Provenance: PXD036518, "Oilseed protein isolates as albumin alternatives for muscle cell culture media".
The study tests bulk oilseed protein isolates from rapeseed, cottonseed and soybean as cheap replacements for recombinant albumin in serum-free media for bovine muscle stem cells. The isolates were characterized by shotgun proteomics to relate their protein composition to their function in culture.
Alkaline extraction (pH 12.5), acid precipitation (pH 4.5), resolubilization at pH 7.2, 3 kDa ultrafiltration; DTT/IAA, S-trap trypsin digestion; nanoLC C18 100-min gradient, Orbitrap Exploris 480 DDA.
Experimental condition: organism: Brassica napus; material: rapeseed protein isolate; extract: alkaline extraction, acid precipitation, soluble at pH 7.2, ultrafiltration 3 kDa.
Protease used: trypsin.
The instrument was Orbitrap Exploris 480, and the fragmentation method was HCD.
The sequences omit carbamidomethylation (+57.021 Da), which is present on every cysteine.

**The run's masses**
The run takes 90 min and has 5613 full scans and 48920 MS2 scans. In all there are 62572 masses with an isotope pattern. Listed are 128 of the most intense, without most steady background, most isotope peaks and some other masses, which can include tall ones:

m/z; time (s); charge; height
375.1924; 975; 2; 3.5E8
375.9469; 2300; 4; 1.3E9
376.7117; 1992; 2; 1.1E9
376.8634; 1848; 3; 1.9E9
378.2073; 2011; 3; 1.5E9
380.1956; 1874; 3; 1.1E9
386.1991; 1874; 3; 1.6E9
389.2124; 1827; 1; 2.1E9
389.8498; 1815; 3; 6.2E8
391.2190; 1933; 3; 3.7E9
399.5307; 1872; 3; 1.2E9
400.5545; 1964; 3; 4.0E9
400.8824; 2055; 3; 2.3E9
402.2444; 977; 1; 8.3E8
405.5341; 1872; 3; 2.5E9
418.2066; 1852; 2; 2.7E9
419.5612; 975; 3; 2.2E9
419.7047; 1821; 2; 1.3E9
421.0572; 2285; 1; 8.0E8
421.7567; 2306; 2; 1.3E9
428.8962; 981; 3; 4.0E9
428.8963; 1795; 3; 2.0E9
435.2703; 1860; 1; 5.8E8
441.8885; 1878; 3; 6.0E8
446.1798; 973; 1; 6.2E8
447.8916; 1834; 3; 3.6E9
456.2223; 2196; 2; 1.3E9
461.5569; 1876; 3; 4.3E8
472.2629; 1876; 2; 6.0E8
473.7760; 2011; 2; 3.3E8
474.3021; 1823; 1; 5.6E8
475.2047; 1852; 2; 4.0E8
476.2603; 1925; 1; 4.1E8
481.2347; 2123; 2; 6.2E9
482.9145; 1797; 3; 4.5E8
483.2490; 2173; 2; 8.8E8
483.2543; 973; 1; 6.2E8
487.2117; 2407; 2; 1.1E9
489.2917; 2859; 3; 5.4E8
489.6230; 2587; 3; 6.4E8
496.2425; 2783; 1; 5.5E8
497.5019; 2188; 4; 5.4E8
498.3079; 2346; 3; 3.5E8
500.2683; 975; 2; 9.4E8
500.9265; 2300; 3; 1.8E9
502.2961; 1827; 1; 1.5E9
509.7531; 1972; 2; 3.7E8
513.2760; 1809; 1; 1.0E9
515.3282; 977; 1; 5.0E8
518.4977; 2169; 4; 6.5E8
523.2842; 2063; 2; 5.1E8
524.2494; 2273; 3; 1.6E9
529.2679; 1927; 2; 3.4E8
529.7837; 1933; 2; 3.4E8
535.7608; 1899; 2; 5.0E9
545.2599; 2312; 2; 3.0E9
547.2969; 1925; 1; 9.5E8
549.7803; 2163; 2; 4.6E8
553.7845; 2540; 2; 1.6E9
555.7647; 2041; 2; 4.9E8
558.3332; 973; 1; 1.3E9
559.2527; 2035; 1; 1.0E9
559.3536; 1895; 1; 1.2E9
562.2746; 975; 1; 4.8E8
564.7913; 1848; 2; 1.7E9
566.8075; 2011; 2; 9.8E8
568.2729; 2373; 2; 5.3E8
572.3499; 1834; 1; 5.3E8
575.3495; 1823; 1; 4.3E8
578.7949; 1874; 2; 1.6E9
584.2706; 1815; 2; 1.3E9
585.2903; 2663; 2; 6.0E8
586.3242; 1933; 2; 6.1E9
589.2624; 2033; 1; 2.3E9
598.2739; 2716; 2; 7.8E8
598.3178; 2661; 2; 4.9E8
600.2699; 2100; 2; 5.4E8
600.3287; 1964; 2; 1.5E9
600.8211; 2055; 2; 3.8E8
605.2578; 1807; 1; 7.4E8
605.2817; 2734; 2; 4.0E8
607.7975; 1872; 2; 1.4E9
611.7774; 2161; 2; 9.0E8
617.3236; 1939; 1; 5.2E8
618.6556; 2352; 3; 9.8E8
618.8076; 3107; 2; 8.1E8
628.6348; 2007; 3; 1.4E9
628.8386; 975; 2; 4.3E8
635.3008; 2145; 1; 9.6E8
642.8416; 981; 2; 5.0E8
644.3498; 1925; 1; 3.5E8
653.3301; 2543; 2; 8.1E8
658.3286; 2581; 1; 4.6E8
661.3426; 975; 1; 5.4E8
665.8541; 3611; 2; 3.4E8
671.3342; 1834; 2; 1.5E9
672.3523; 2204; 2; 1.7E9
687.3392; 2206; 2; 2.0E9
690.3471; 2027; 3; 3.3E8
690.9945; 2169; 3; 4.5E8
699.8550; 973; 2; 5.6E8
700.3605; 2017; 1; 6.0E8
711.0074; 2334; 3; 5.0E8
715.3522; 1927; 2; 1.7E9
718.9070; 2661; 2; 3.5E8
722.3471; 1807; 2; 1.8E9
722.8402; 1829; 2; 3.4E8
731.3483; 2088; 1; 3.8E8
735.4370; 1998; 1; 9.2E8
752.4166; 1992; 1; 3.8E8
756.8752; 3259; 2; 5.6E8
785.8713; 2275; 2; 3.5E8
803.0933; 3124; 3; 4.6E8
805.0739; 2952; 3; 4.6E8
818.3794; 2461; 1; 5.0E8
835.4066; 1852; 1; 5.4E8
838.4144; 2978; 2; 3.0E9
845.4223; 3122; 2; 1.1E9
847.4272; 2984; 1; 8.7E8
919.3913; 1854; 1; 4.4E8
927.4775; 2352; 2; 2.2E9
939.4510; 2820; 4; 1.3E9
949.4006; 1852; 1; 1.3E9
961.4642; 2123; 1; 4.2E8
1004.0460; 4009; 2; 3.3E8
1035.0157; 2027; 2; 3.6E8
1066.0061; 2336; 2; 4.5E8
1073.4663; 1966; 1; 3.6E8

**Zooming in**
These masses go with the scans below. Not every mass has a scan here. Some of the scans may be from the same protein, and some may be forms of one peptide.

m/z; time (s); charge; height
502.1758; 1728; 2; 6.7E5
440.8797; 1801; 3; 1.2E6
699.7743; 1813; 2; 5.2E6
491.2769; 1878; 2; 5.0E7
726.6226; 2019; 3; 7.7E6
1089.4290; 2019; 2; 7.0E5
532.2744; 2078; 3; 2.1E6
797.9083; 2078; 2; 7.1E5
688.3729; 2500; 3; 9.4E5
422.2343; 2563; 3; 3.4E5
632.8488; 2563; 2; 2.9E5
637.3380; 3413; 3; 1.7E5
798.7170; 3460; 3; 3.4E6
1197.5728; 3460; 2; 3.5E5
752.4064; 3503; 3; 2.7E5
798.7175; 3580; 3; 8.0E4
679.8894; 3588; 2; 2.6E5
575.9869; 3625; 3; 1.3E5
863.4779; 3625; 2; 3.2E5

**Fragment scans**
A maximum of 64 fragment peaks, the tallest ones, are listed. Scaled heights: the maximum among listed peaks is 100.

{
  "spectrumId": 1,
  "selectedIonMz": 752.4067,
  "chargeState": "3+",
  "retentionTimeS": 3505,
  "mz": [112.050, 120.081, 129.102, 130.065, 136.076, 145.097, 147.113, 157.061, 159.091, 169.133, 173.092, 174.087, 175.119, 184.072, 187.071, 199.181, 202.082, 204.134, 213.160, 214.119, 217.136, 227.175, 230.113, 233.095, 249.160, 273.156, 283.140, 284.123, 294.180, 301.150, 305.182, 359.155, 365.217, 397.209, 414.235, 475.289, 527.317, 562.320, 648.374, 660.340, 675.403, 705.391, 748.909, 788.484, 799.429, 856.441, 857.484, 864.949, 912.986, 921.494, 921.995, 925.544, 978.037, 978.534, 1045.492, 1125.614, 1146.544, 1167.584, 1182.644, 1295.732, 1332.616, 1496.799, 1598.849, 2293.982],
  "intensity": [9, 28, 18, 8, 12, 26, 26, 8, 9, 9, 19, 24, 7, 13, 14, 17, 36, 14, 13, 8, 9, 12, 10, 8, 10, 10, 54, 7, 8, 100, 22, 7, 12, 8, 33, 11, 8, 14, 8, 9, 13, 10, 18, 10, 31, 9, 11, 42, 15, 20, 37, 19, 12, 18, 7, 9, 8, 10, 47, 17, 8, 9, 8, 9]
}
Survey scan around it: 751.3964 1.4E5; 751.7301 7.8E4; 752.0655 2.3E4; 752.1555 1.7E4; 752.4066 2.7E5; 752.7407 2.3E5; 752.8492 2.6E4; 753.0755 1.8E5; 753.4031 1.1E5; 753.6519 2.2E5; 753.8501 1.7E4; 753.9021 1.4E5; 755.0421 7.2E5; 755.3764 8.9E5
Top candidate: NSVIIMTSNLGAEHLLSGLTGK [99%]
Protein: Clp R domain-containing protein (HID58_073225, A0ABQ7Z6X0)
Fragment matches: b_3 (301.15), b_3-H2O (283.14), y_12 (1182.64), y_17++ (864.95), y_18++ iso1 (922.00), b_2 (202.08), b_4 (414.24), y_16++ (799.43), y_1 (147.11), a_2 (174.09), y_3 (305.18), y_18++ (921.49), y_9 (925.54), y_19++ iso1 (978.53), y_15++ (748.91), y_1-H2O (129.10), II-CO internal (199.18), y_13 (1295.73), y_18-NH3++ (912.99), y_2 (204.13), y_6 (562.32), y_7 (675.40), VI internal (213.16), b_2-H2O (184.07), y_19++ (978.04), II internal (227.18), y_5 (475.29), a_3 (273.16), y_8 (788.48), y_14++ (705.39), y_15 (1496.80), y_11 (1125.61), y_17-NH3++ (856.44), b_4-NH3 (397.21), MT internal (233.10), y_13++ (648.37), b_5 (527.32), b_3-NH3 (284.12)

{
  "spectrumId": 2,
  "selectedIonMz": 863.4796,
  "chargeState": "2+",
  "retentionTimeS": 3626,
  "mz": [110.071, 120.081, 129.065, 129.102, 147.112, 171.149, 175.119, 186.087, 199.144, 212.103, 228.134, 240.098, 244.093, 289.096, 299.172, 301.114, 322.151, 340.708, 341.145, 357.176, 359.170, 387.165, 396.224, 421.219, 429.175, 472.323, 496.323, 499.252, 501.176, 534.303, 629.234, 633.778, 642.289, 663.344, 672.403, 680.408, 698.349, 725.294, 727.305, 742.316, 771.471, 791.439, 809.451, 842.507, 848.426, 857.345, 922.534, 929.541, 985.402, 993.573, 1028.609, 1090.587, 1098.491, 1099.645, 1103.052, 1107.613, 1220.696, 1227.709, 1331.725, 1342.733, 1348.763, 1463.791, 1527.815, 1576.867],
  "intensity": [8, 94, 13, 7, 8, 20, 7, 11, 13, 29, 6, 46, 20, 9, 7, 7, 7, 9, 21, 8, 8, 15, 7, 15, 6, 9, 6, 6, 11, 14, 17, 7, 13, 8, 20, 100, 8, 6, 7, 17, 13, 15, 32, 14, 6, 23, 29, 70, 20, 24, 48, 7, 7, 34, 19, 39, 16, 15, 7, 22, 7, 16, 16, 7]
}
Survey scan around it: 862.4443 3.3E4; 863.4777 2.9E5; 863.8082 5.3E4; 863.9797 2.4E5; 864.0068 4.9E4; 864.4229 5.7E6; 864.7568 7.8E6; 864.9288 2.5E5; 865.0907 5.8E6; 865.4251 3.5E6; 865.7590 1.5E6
Top candidate: VVGQDQAVSAVAEAILR [99%]
Protein: Clp R domain-containing protein (HID58_073225, A0ABQ7Z6X0)
Fragment matches: y_9 (929.54), y_10 (1028.61), y_11 (1099.65), y_13 (1342.73), a_2 (171.15), y_6 (672.40), y_15 (1527.82), y_12 (1227.71), y_8 (842.51), y_7 (771.47), b_2 (199.14), y_4 (472.32), b_7 (698.35), QAV internal (299.17), y_1 (175.12), GQD internal (301.11), GQDQ internal (429.18), b_5 (499.25)

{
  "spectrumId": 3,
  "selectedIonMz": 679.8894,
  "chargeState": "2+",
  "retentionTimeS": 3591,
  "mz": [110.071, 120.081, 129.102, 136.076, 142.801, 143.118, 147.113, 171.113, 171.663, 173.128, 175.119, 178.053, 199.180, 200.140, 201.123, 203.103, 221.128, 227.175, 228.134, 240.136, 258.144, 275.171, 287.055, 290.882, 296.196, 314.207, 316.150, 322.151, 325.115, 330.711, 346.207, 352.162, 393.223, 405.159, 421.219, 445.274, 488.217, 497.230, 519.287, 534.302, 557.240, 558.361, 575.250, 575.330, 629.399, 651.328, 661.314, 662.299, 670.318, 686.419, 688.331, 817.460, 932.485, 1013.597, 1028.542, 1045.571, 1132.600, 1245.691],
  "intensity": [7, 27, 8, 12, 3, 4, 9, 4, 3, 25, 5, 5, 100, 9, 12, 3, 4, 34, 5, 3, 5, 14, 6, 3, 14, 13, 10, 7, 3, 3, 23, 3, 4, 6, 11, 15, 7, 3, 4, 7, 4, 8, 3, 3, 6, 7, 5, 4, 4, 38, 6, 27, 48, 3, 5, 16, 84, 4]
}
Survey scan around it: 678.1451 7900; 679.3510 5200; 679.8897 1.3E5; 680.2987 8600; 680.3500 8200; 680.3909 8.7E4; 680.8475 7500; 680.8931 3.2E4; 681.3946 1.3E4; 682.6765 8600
Top candidate: LISLDMGALVAGAK [99%]
Protein: Clp R domain-containing protein (HID58_073225, A0ABQ7Z6X0)
Fragment matches: a_2 (199.18), y_12 (1132.60), y_10 (932.49), y_8 (686.42), b_2 (227.18), y_9 (817.46), y_4 (346.21), y_11 (1045.57), y_5 (445.27), b_3-H2O (296.20), y_3 (275.17), b_3 (314.21), y_2-NH3 (201.12), SLD internal (316.15), y_1 (147.11), y_2-H2O (200.14), y_6 (558.36), y_1-H2O (129.10), y_7 (629.40), VAG internal (228.13), y_11-NH3 (1028.54), y_3-NH3 (258.14), y_13 (1245.69), VA internal (171.11), VA-CO internal (143.12)

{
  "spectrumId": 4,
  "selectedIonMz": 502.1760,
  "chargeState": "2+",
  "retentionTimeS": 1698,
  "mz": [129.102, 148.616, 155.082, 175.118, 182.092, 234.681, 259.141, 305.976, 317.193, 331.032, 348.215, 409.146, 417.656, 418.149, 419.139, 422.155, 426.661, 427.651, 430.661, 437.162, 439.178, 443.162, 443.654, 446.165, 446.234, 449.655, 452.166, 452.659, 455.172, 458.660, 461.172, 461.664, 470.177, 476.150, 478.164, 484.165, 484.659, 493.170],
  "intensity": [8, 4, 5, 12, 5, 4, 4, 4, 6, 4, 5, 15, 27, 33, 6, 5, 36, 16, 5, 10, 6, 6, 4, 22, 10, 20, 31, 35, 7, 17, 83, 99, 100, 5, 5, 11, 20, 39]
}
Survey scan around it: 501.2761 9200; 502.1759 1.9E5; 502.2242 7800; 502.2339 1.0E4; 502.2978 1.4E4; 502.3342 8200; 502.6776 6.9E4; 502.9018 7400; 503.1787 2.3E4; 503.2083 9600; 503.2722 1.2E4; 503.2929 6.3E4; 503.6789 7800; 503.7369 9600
Top candidate: not identified

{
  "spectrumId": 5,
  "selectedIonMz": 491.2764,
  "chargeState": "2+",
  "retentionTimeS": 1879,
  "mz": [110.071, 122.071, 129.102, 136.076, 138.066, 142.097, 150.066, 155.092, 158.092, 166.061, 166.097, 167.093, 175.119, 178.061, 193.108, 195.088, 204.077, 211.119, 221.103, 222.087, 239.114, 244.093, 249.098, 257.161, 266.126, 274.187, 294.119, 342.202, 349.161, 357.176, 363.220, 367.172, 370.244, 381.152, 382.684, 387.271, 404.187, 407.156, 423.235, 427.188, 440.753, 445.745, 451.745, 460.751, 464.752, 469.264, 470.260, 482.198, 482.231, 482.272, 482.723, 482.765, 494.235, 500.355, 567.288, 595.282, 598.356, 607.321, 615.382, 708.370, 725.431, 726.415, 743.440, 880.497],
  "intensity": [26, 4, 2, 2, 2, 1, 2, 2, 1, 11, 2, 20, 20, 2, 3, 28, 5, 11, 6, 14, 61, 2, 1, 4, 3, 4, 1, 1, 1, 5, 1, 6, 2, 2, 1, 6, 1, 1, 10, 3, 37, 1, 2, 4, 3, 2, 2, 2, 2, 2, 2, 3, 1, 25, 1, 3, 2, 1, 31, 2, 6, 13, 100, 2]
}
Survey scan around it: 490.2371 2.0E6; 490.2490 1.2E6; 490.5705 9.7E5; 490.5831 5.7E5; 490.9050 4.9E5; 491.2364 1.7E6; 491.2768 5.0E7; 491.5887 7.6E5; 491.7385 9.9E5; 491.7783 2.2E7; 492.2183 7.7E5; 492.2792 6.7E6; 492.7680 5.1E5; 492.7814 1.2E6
Top candidate: THQDIIVR [99%]
Protein: Oleosin (S5, C3S7F6)
Fragment matches: y_6 (743.44), b_2 (239.11), y_7++ (440.75), y_5 (615.38), imm(H) (110.07), y_4 (500.36), y_1 (175.12), y_6-NH3 (726.42), a_2 (211.12), y_6-H2O (725.43), b_3 (367.17), b_2-H2O (221.10), y_3 (387.27), QDI internal (357.18), y_2 (274.19), y_2-NH3 (257.16), parent-NH3++ (482.77), HQ internal (266.13), b_5 (595.28), y_7 (880.50), parent-H2O++ (482.27), y_3-NH3 (370.24), QDII internal (470.26), HQD internal (381.15), b_6 (708.37), QD internal (244.09), b_4 (482.20), y_5-NH3 (598.36), b_3-H2O (349.16), y_1-NH3 (158.09), a_5 (567.29), DII internal (342.20), HQDI internal (494.24), y_6-H2O++ (363.22)

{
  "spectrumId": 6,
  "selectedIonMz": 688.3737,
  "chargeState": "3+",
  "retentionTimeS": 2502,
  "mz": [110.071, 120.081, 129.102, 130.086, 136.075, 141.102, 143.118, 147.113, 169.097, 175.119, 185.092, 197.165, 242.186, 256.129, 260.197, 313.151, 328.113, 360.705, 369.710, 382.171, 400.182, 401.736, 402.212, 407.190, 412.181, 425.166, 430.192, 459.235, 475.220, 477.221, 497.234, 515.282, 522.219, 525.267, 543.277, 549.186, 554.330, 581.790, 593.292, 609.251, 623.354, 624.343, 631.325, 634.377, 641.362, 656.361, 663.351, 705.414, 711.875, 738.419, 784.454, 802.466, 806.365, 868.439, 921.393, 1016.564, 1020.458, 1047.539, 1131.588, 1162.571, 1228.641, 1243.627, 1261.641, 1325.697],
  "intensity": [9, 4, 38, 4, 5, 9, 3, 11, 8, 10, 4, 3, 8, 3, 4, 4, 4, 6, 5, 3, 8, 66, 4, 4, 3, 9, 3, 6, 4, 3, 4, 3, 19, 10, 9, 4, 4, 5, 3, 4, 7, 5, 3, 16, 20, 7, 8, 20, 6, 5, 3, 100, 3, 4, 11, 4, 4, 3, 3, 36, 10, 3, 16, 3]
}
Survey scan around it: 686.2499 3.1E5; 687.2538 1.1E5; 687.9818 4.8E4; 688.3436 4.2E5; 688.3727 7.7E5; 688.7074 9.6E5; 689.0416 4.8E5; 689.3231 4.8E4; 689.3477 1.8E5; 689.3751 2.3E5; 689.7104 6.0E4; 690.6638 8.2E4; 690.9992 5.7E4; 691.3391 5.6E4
Top candidate: KLPSQSPPPDDVPASSSLIK [99%]
Protein: Clp R domain-containing protein (HID58_073225, A0ABQ7Z6X0)
Fragment matches: y_8 (802.47), y_8++ (401.74), y_1-H2O (129.10), b_11 (1162.57), y_7 (705.41), b_6 (641.36), PPPDD internal (522.22), b_12 (1261.64), y_6 (634.38), y_1 (147.11), y_12 (1228.64), PPDD internal (425.17), PASSSL internal (543.28), PA-CO internal (141.10), PSQS internal (400.18), b_2 (242.19), PA internal (169.10), y_13++ (663.35), b_6-H2O (623.35), y_14++ (711.88), b_7-H2O++ (360.71), b_7++ (369.71), b_7 (738.42), b_11++ (581.79), PDD internal (328.11), b_5 (554.33), PPPD internal (407.19), PSQ internal (313.15), PS internal (185.09), PSQSP internal (497.23), y_2 (260.20), y_10 (1016.56), y_1-NH3 (130.09), PASSS internal (430.19), y_13 (1325.70), PAS internal (256.13), b_10 (1047.54), b_12++ (631.33), y_11 (1131.59), y_8-H2O (784.45), b_12-H2O (1243.63)

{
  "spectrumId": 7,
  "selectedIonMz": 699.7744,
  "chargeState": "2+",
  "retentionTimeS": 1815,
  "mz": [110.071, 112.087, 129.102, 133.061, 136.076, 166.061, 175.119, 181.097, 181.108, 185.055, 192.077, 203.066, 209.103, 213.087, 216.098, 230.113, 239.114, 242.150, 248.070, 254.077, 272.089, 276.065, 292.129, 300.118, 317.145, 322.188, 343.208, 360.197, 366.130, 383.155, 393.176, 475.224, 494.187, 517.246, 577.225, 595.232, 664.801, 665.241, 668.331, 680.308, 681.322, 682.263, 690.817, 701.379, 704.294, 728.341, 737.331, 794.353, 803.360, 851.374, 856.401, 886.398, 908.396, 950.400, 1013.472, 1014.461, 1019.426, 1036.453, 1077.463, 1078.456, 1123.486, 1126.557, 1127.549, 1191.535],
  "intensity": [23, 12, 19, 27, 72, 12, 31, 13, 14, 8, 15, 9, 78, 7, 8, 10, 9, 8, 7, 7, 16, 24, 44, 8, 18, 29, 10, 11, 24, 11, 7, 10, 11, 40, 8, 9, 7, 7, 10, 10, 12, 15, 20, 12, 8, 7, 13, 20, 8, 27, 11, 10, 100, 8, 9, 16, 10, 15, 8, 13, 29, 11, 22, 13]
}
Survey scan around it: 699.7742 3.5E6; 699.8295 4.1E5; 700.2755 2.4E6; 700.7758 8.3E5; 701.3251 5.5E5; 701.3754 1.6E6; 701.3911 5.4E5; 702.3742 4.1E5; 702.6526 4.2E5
Top candidate: DCSQGGGGYGGGGGGR [99%]
Protein: hypothetical protein (DARMORV10_A04P15850.1, A0A817ASZ5)
Fragment matches: y_12 (908.40), imm(Y) (136.08), y_7 (517.25), y_1 (175.12), y_14 (1123.49), y_11 (851.37), b_2 (276.07), y_10 (794.35), y_13 (1036.45), y_9 (737.33), imm(R-NH3) (112.09), y_8 (680.31), y_13-NH3 (1019.43), a_2 (248.07)

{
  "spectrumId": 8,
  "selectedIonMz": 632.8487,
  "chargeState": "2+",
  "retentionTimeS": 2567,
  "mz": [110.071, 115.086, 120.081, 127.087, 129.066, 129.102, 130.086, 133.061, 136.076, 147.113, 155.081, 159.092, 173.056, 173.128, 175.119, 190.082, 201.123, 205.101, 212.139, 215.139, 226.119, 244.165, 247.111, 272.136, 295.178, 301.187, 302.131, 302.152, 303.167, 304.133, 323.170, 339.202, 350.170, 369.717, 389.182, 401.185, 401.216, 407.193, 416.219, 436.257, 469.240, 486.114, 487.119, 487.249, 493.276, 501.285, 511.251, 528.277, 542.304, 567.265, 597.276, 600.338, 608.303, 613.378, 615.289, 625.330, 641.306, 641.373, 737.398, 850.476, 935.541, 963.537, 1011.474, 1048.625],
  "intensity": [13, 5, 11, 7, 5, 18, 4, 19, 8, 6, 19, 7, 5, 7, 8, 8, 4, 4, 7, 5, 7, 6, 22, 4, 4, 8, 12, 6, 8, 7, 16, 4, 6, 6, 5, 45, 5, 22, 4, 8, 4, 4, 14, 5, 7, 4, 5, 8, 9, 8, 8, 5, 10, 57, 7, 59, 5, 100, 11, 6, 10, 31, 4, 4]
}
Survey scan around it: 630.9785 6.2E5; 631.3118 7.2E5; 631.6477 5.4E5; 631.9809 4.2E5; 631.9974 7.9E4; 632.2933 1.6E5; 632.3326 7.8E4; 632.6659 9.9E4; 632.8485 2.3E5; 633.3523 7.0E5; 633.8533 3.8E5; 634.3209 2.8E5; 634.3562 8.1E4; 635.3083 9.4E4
Top candidate: SDVLIHIAN[Deamidated]GPK [90%]
Protein: Clp R domain-containing protein (HID58_073225, A0ABQ7Z6X0)
Fragment matches: y_1-H2O (129.10), imm(H) (110.07), b_3 (302.13), y_7 (737.40), y_3 (301.19), y_8 (850.48), y_2 (244.17), y_1 (147.11), y_6 (600.34), y_5 (487.25), y_1-NH3 (130.09), y_4 (416.22)

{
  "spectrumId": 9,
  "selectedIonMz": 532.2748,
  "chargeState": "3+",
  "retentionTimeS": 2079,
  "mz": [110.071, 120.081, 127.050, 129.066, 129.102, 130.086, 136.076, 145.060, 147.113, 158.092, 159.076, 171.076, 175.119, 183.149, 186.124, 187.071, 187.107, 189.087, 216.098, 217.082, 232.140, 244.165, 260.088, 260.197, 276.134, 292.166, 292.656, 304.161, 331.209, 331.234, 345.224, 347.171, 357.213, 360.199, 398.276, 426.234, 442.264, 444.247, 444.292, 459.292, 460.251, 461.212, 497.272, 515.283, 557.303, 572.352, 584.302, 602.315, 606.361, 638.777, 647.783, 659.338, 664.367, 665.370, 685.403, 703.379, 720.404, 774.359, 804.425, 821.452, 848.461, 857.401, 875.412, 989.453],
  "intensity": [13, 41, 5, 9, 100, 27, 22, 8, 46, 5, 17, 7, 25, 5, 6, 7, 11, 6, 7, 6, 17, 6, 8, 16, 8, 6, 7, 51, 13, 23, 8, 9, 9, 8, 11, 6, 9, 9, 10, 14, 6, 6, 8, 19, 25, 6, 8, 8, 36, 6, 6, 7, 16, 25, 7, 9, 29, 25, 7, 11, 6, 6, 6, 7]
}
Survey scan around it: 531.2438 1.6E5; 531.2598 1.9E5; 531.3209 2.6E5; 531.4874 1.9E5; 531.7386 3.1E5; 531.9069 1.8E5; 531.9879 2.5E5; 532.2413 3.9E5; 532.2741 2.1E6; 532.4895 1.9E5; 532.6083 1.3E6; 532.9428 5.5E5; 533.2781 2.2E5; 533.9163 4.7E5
Top candidate: KVESASGDTNFQALK [99%]
Protein: Clp R domain-containing protein (HID58_073225, A0ABQ7Z6X0)
Fragment matches: y_1-H2O (129.10), y_1 (147.11), imm(F) (120.08), y_5 (606.36), y_6 (720.40), y_1-NH3 (130.09), b_8 (774.36), y_3 (331.23), b_5 (515.28), SA internal (159.08), y_2 (260.20), y_4 (459.29), y_7 (821.45), FQA internal (347.17), y_4-NH3 (442.26), b_3 (357.21), y_6-NH3 (703.38), b_4 (444.25), SGD internal (260.09), b_5-H2O (497.27), FQ internal (276.13), b_6-H2O (584.30), b_6 (602.32), SG internal (145.06), b_7 (659.34), b_10 (989.45), b_6-H2O++ (292.66), y_7-NH3 (804.43), TN internal (216.10), ES-CO internal (189.09), b_9-H2O (857.40), b_4-H2O (426.23), ES internal (217.08), b_9 (875.41), NFQA internal (461.21), SG-H2O internal (127.05)

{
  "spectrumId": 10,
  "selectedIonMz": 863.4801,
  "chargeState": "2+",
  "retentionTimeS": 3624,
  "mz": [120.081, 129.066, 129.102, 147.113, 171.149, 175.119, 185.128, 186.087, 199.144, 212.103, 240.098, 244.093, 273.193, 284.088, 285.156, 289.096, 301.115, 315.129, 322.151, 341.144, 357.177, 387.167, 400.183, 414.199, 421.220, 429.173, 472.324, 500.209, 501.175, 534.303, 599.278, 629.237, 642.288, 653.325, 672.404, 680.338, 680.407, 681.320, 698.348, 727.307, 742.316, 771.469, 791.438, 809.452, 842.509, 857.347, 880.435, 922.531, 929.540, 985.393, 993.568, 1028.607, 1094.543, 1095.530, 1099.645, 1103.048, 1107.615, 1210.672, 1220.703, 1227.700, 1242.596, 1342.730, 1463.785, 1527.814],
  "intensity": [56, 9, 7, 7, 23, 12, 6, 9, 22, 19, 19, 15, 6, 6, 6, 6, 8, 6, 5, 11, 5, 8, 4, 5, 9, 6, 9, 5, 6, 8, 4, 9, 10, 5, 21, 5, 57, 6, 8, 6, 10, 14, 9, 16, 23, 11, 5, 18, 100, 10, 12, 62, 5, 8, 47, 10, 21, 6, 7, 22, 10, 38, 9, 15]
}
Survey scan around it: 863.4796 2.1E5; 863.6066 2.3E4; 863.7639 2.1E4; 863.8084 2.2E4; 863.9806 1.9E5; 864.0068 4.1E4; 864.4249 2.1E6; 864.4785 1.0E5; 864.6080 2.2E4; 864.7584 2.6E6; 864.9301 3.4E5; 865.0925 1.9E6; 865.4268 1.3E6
The same precursor as scan 2 and at about the same time. Recurring here: scan 2's y_7, y_8, y_9, y_10, y_11, y_12, y_13 and y_15.
Top candidate: VVGQDQAVSAVAEAILR [99%]
Protein: Clp R domain-containing protein (HID58_073225, A0ABQ7Z6X0)
Fragment matches: y_9 (929.54), y_10 (1028.61), y_11 (1099.65), y_13 (1342.73), y_8 (842.51), a_2 (171.15), y_12 (1227.70), b_2 (199.14), y_6 (672.40), y_15 (1527.81), QD internal (244.09), y_7 (771.47), y_1 (175.12), y_4 (472.32), GQ internal (186.09), GQD internal (301.12), b_7 (698.35), VGQ internal (285.16), GQDQ internal (429.17), y_12-NH3 (1210.67), DQA internal (315.13), AI internal (185.13), b_7-NH3 (681.32), DQAV internal (414.20), b_7-H2O (680.34), VGQD internal (400.18)

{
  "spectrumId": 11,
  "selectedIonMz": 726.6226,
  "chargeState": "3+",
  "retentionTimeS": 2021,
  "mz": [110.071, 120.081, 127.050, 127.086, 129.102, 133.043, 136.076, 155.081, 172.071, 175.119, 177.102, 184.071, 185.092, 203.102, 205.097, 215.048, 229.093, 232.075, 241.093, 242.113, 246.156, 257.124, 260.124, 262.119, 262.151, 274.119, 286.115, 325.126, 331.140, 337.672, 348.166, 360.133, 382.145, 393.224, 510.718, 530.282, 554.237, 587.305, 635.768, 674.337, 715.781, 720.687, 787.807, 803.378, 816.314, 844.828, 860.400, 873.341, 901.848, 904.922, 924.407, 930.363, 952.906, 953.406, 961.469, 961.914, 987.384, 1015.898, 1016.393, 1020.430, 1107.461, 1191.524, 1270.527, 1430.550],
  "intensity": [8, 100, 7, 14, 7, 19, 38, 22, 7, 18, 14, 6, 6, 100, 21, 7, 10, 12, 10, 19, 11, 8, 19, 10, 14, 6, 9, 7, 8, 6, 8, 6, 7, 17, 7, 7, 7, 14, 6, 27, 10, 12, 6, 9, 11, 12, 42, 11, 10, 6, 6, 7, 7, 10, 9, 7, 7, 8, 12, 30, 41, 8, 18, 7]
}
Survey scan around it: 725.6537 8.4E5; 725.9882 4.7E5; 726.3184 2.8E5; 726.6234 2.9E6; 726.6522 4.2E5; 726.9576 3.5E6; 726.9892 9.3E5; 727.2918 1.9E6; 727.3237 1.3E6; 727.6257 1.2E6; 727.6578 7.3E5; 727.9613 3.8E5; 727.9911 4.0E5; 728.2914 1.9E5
Top candidate: FGGGGGGGGGSCYSCGESGHFAR [99%]
Protein: hypothetical protein (DARMORV10_A04P15850.1, A0A817ASZ5)
Fragment matches: imm(F) (120.08), y_8 (860.40), y_10 (1107.46), imm(Y) (136.08), y_9 (1020.43), y_6 (674.34), b_2 (205.10), imm(C(cam)) (133.04), y_1 (175.12), y_11 (1270.53), y_3 (393.22), a_2 (177.10), y_5 (587.31), y_16++ (844.83), y_22++ iso1 (1016.39), y_17++ (873.34), y_15++ (816.31), y_2 (246.16), y_12++ (715.78), GGGG internal (229.09), b_3 (262.12), y_18++ (901.85), y_7 (803.38), y_22++ (1015.90), imm(H) (110.07), GGG internal (172.07), y_19++ (930.36), y_21++ (987.38), y_12 (1430.55), y_10++ (554.24), y_9++ (510.72), y_4 (530.28), y_11++ (635.77), y_6++ (337.67), y_14++ (787.81)

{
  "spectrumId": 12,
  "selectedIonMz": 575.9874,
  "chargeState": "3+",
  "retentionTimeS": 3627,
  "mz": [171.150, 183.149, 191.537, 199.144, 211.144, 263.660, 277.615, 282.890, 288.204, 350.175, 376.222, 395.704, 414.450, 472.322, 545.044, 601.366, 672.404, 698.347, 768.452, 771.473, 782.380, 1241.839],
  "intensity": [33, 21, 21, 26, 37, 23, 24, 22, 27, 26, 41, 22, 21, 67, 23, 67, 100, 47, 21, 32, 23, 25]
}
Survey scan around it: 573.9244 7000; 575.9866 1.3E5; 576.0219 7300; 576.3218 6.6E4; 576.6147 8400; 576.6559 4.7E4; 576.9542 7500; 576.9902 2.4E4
The same neutral mass as scan 2, in a different charge state and at about the same time. Shared peaks include scan 2's b_2, b_7, y_4, y_6 and y_7.
Top candidate: VVGQDQAVSAVAEAILR [90%]
Protein: Clp R domain-containing protein (HID58_073225, A0ABQ7Z6X0)
Fragment matches: y_6 (672.40), y_4 (472.32), y_5 (601.37), b_7 (698.35), a_2 (171.15), y_7 (771.47), y_2 (288.20), b_2 (199.14)

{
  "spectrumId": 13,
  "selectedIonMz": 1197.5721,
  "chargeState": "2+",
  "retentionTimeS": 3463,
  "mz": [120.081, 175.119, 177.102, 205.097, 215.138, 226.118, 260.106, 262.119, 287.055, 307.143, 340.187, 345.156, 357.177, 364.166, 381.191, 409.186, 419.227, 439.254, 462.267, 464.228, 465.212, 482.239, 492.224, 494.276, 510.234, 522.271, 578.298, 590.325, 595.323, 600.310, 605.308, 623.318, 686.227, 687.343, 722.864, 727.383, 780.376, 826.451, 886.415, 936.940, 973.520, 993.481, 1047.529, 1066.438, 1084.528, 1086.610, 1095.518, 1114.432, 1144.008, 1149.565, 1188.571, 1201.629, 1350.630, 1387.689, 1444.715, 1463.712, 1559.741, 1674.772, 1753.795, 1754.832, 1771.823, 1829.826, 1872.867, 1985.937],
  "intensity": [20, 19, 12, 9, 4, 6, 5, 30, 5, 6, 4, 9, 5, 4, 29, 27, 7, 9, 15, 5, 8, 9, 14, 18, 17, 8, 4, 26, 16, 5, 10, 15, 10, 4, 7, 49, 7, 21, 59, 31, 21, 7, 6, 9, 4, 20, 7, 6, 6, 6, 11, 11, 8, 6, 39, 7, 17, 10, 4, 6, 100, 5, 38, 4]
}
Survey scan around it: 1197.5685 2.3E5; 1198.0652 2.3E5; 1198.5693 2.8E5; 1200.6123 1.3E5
Top candidate: GFGFITPDDGGEDLFVHQSSIR [99%]
Protein: hypothetical protein (DARMORV10_A04P15850.1, A0A817ASZ5)
Fragment matches: y_16 (1771.82), y_16++ (886.42), y_6 (727.38), y_13 (1444.72), y_17 (1872.87), y_17++ (936.94), b_3 (262.12), a_4 (381.19), b_4 (409.19), y_5 (590.33), y_7 (826.45), y_8 (973.52), imm(F) (120.08), y_9 (1086.61), y_1 (175.12), a_5 (494.28), y_14 (1559.74), a_6 (595.32), y_4 (462.27), b_6 (623.32), a_2 (177.10), parent-H2O++ (1188.57), y_10 (1201.63), b_6-H2O (605.31), y_15 (1674.77), b_2 (205.10), b_5 (522.27), y_14++ (780.38), y_20++ (1095.52), GFIT internal (419.23), y_13++ (722.86), y_18++ (993.48), y_12 (1387.69), IT internal (215.14), y_18 (1985.94)

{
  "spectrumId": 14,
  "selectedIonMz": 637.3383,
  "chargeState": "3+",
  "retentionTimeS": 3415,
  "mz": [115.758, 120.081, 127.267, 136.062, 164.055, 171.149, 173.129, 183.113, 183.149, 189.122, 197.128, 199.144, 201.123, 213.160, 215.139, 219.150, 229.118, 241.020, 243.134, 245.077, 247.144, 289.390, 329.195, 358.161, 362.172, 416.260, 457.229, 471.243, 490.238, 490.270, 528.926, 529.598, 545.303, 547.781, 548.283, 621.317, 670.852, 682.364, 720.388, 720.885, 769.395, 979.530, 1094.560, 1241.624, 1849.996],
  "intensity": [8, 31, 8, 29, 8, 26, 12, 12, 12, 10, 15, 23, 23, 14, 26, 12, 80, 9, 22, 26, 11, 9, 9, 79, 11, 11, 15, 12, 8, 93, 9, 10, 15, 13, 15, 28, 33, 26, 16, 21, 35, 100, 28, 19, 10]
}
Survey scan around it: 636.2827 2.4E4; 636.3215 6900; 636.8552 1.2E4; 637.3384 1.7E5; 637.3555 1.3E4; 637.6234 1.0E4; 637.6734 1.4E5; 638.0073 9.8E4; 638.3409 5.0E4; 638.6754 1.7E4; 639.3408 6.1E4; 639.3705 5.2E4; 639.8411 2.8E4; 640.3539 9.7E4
Top candidate: LDEIVVFDPLSHEQLR [99%]
Protein: Clp R domain-containing protein (HID58_073225, A0ABQ7Z6X0)
Fragment matches: y_8 (979.53), y_8++ (490.27), b_2 (229.12), b_3 (358.16), y_6 (769.40), y_11++ (670.85), imm(F) (120.08), y_9 (1094.56), y_10++ (621.32), EI-CO internal (215.14), y_5 (682.36), VV-CO internal (171.15), DE internal (245.08), VV internal (199.14), a_2 (201.12), EI internal (243.13), y_12++ iso1 (720.89), y_10 (1241.62), y_12++ (720.39), y_4 (545.30), DEIV internal (457.23), y_9++ iso1 (548.28), IV internal (213.16), y_9++ (547.78), b_4 (471.24), VF-CO internal (219.15), y_3 (416.26), VFD internal (362.17), VF internal (247.14)

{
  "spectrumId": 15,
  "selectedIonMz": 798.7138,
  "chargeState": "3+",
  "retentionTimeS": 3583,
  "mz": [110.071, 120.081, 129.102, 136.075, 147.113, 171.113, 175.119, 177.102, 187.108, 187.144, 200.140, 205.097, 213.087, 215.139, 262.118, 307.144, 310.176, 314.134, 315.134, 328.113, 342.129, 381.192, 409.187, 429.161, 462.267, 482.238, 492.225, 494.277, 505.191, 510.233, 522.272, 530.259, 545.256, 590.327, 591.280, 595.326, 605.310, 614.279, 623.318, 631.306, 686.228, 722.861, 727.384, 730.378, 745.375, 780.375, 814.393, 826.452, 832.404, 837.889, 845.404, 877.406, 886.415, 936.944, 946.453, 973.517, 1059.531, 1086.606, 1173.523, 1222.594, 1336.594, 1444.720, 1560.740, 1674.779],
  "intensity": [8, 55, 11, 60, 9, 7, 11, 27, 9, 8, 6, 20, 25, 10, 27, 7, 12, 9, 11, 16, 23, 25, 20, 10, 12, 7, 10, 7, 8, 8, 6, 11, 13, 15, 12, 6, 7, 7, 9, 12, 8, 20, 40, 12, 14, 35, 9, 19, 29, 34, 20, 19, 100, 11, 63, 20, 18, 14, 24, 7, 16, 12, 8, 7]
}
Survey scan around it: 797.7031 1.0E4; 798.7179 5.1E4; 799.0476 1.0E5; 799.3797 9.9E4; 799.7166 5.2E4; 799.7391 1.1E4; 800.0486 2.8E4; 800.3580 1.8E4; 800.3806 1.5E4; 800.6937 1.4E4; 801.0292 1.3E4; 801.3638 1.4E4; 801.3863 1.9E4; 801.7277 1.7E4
The same neutral mass as scan 13, at another charge, but 2 min later. Shared peaks include that scan's y_8, y_9, y_13, y_13++, y_14++, y_15, y_16++ and y_17++.
Top candidate: GFGFITPDDGGEDLFVHQSSIR [99%]
Protein: hypothetical protein (DARMORV10_A04P15850.1, A0A817ASZ5)
Fragment matches: y_16++ (886.42), imm(F) (120.08), y_6 (727.38), y_14++ (780.38), y_15++ (837.89), b_3 (262.12), a_2 (177.10), PD internal (213.09), a_4 (381.19), b_2 (205.10), y_8 (973.52), y_13++ (722.86), b_4 (409.19), y_7 (826.45), y_16-H2O++ (877.41), PDD internal (328.11), y_5 (590.33), y_9 (1086.61), y_13 (1444.72), y_4 (462.27), y_1 (175.12), y_17++ (936.94), IT internal (215.14), TPDD internal (429.16), TPD internal (314.13), b_6 (623.32), IT-CO internal (187.14), imm(H) (110.07), a_5 (494.28), b_6-H2O (605.31), y_15 (1674.78), b_5 (522.27), a_6 (595.33)

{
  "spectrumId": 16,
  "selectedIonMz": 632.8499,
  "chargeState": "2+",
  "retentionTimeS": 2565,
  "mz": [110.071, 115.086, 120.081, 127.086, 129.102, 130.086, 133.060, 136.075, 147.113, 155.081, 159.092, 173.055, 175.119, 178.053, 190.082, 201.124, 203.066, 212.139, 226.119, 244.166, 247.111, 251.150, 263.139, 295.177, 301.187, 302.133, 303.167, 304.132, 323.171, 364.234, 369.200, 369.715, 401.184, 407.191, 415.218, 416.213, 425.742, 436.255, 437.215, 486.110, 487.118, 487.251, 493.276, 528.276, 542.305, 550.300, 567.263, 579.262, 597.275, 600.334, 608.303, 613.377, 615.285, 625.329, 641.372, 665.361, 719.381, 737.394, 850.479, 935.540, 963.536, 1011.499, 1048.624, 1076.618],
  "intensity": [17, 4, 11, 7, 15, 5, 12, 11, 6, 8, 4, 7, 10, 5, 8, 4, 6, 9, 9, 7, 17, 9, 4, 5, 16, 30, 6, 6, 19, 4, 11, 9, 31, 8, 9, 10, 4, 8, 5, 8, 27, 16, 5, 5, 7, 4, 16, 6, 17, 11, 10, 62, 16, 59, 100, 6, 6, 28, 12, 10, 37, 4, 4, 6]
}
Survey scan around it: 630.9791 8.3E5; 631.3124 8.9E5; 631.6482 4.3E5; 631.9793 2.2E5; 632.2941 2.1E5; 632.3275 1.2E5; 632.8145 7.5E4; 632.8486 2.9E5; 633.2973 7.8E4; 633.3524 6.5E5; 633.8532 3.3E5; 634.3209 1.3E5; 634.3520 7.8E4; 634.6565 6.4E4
The same precursor as scan 8 and at about the same time. The peaks in common include that scan's y_1, y_2, y_3, y_4, y_5, y_6, y_7 and y_8.
Top candidate: SDVLIHIAN[Deamidated]GPK [99%]
Protein: Clp R domain-containing protein (HID58_073225, A0ABQ7Z6X0)
Fragment matches: b_3 (302.13), y_7 (737.39), imm(H) (110.07), y_3 (301.19), y_5 (487.25), y_1-H2O (129.10), y_8 (850.48), y_6 (600.33), y_7++ (369.20), y_4 (416.21), b_4 (415.22), y_2 (244.17), b_6 (665.36), y_1 (147.11), b_2 (203.07), HIAN[Deamidated] internal (437.22), y_1-NH3 (130.09), LIH internal (364.23), y_8++ (425.74)

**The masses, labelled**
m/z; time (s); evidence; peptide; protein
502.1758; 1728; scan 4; no label; -
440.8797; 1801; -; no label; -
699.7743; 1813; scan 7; DCSQGGGGYGGGGGGR; hypothetical protein (A0A817ASZ5)
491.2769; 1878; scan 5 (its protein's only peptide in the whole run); THQDIIVR; Oleosin (C3S7F6) (rests on one peptide)
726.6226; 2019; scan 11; FGGGGGGGGGSCYSCGESGHFAR; hypothetical protein (A0A817ASZ5)
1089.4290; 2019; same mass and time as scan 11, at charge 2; FGGGGGGGGGSCYSCGESGHFAR; hypothetical protein (A0A817ASZ5)
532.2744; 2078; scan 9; KVESASGDTNFQALK; Clp R domain-containing protein (A0ABQ7Z6X0)
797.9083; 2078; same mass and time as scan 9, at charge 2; KVESASGDTNFQALK; Clp R domain-containing protein (A0ABQ7Z6X0)
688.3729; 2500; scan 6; KLPSQSPPPDDVPASSSLIK; Clp R domain-containing protein (A0ABQ7Z6X0)
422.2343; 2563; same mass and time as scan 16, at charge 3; SDVLIHIAN[Deamidated]GPK; Clp R domain-containing protein (A0ABQ7Z6X0)
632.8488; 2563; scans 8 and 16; SDVLIHIAN[Deamidated]GPK; Clp R domain-containing protein (A0ABQ7Z6X0)
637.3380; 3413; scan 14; LDEIVVFDPLSHEQLR; Clp R domain-containing protein (A0ABQ7Z6X0)
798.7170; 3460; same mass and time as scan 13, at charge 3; GFGFITPDDGGEDLFVHQSSIR; hypothetical protein (A0A817ASZ5)
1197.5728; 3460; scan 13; GFGFITPDDGGEDLFVHQSSIR; hypothetical protein (A0A817ASZ5)
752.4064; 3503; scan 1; NSVIIMTSNLGAEHLLSGLTGK; Clp R domain-containing protein (A0ABQ7Z6X0)
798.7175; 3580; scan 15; GFGFITPDDGGEDLFVHQSSIR; hypothetical protein (A0A817ASZ5)
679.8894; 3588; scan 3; LISLDMGALVAGAK; Clp R domain-containing protein (A0ABQ7Z6X0)
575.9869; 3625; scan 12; VVGQDQAVSAVAEAILR; Clp R domain-containing protein (A0ABQ7Z6X0)
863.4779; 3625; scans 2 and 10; VVGQDQAVSAVAEAILR; Clp R domain-containing protein (A0ABQ7Z6X0)

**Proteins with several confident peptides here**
- Scans 1, 2, 3, 6, 8, 9, 10, 12, 14 and 16: 7 peptides of Clp R domain-containing protein (HID58_073225, A0ABQ7Z6X0). These scans cover residues 90-109, 169-183, 256-269, 588-604, 729-750, 776-791 and 893-904 of its 929 residues.
- Scans 7, 11, 13 and 15: 3 peptides of hypothetical protein (DARMORV10_A04P15850.1, A0A817ASZ5). These scans cover residues 25-46 and 160-198 of its 205 residues.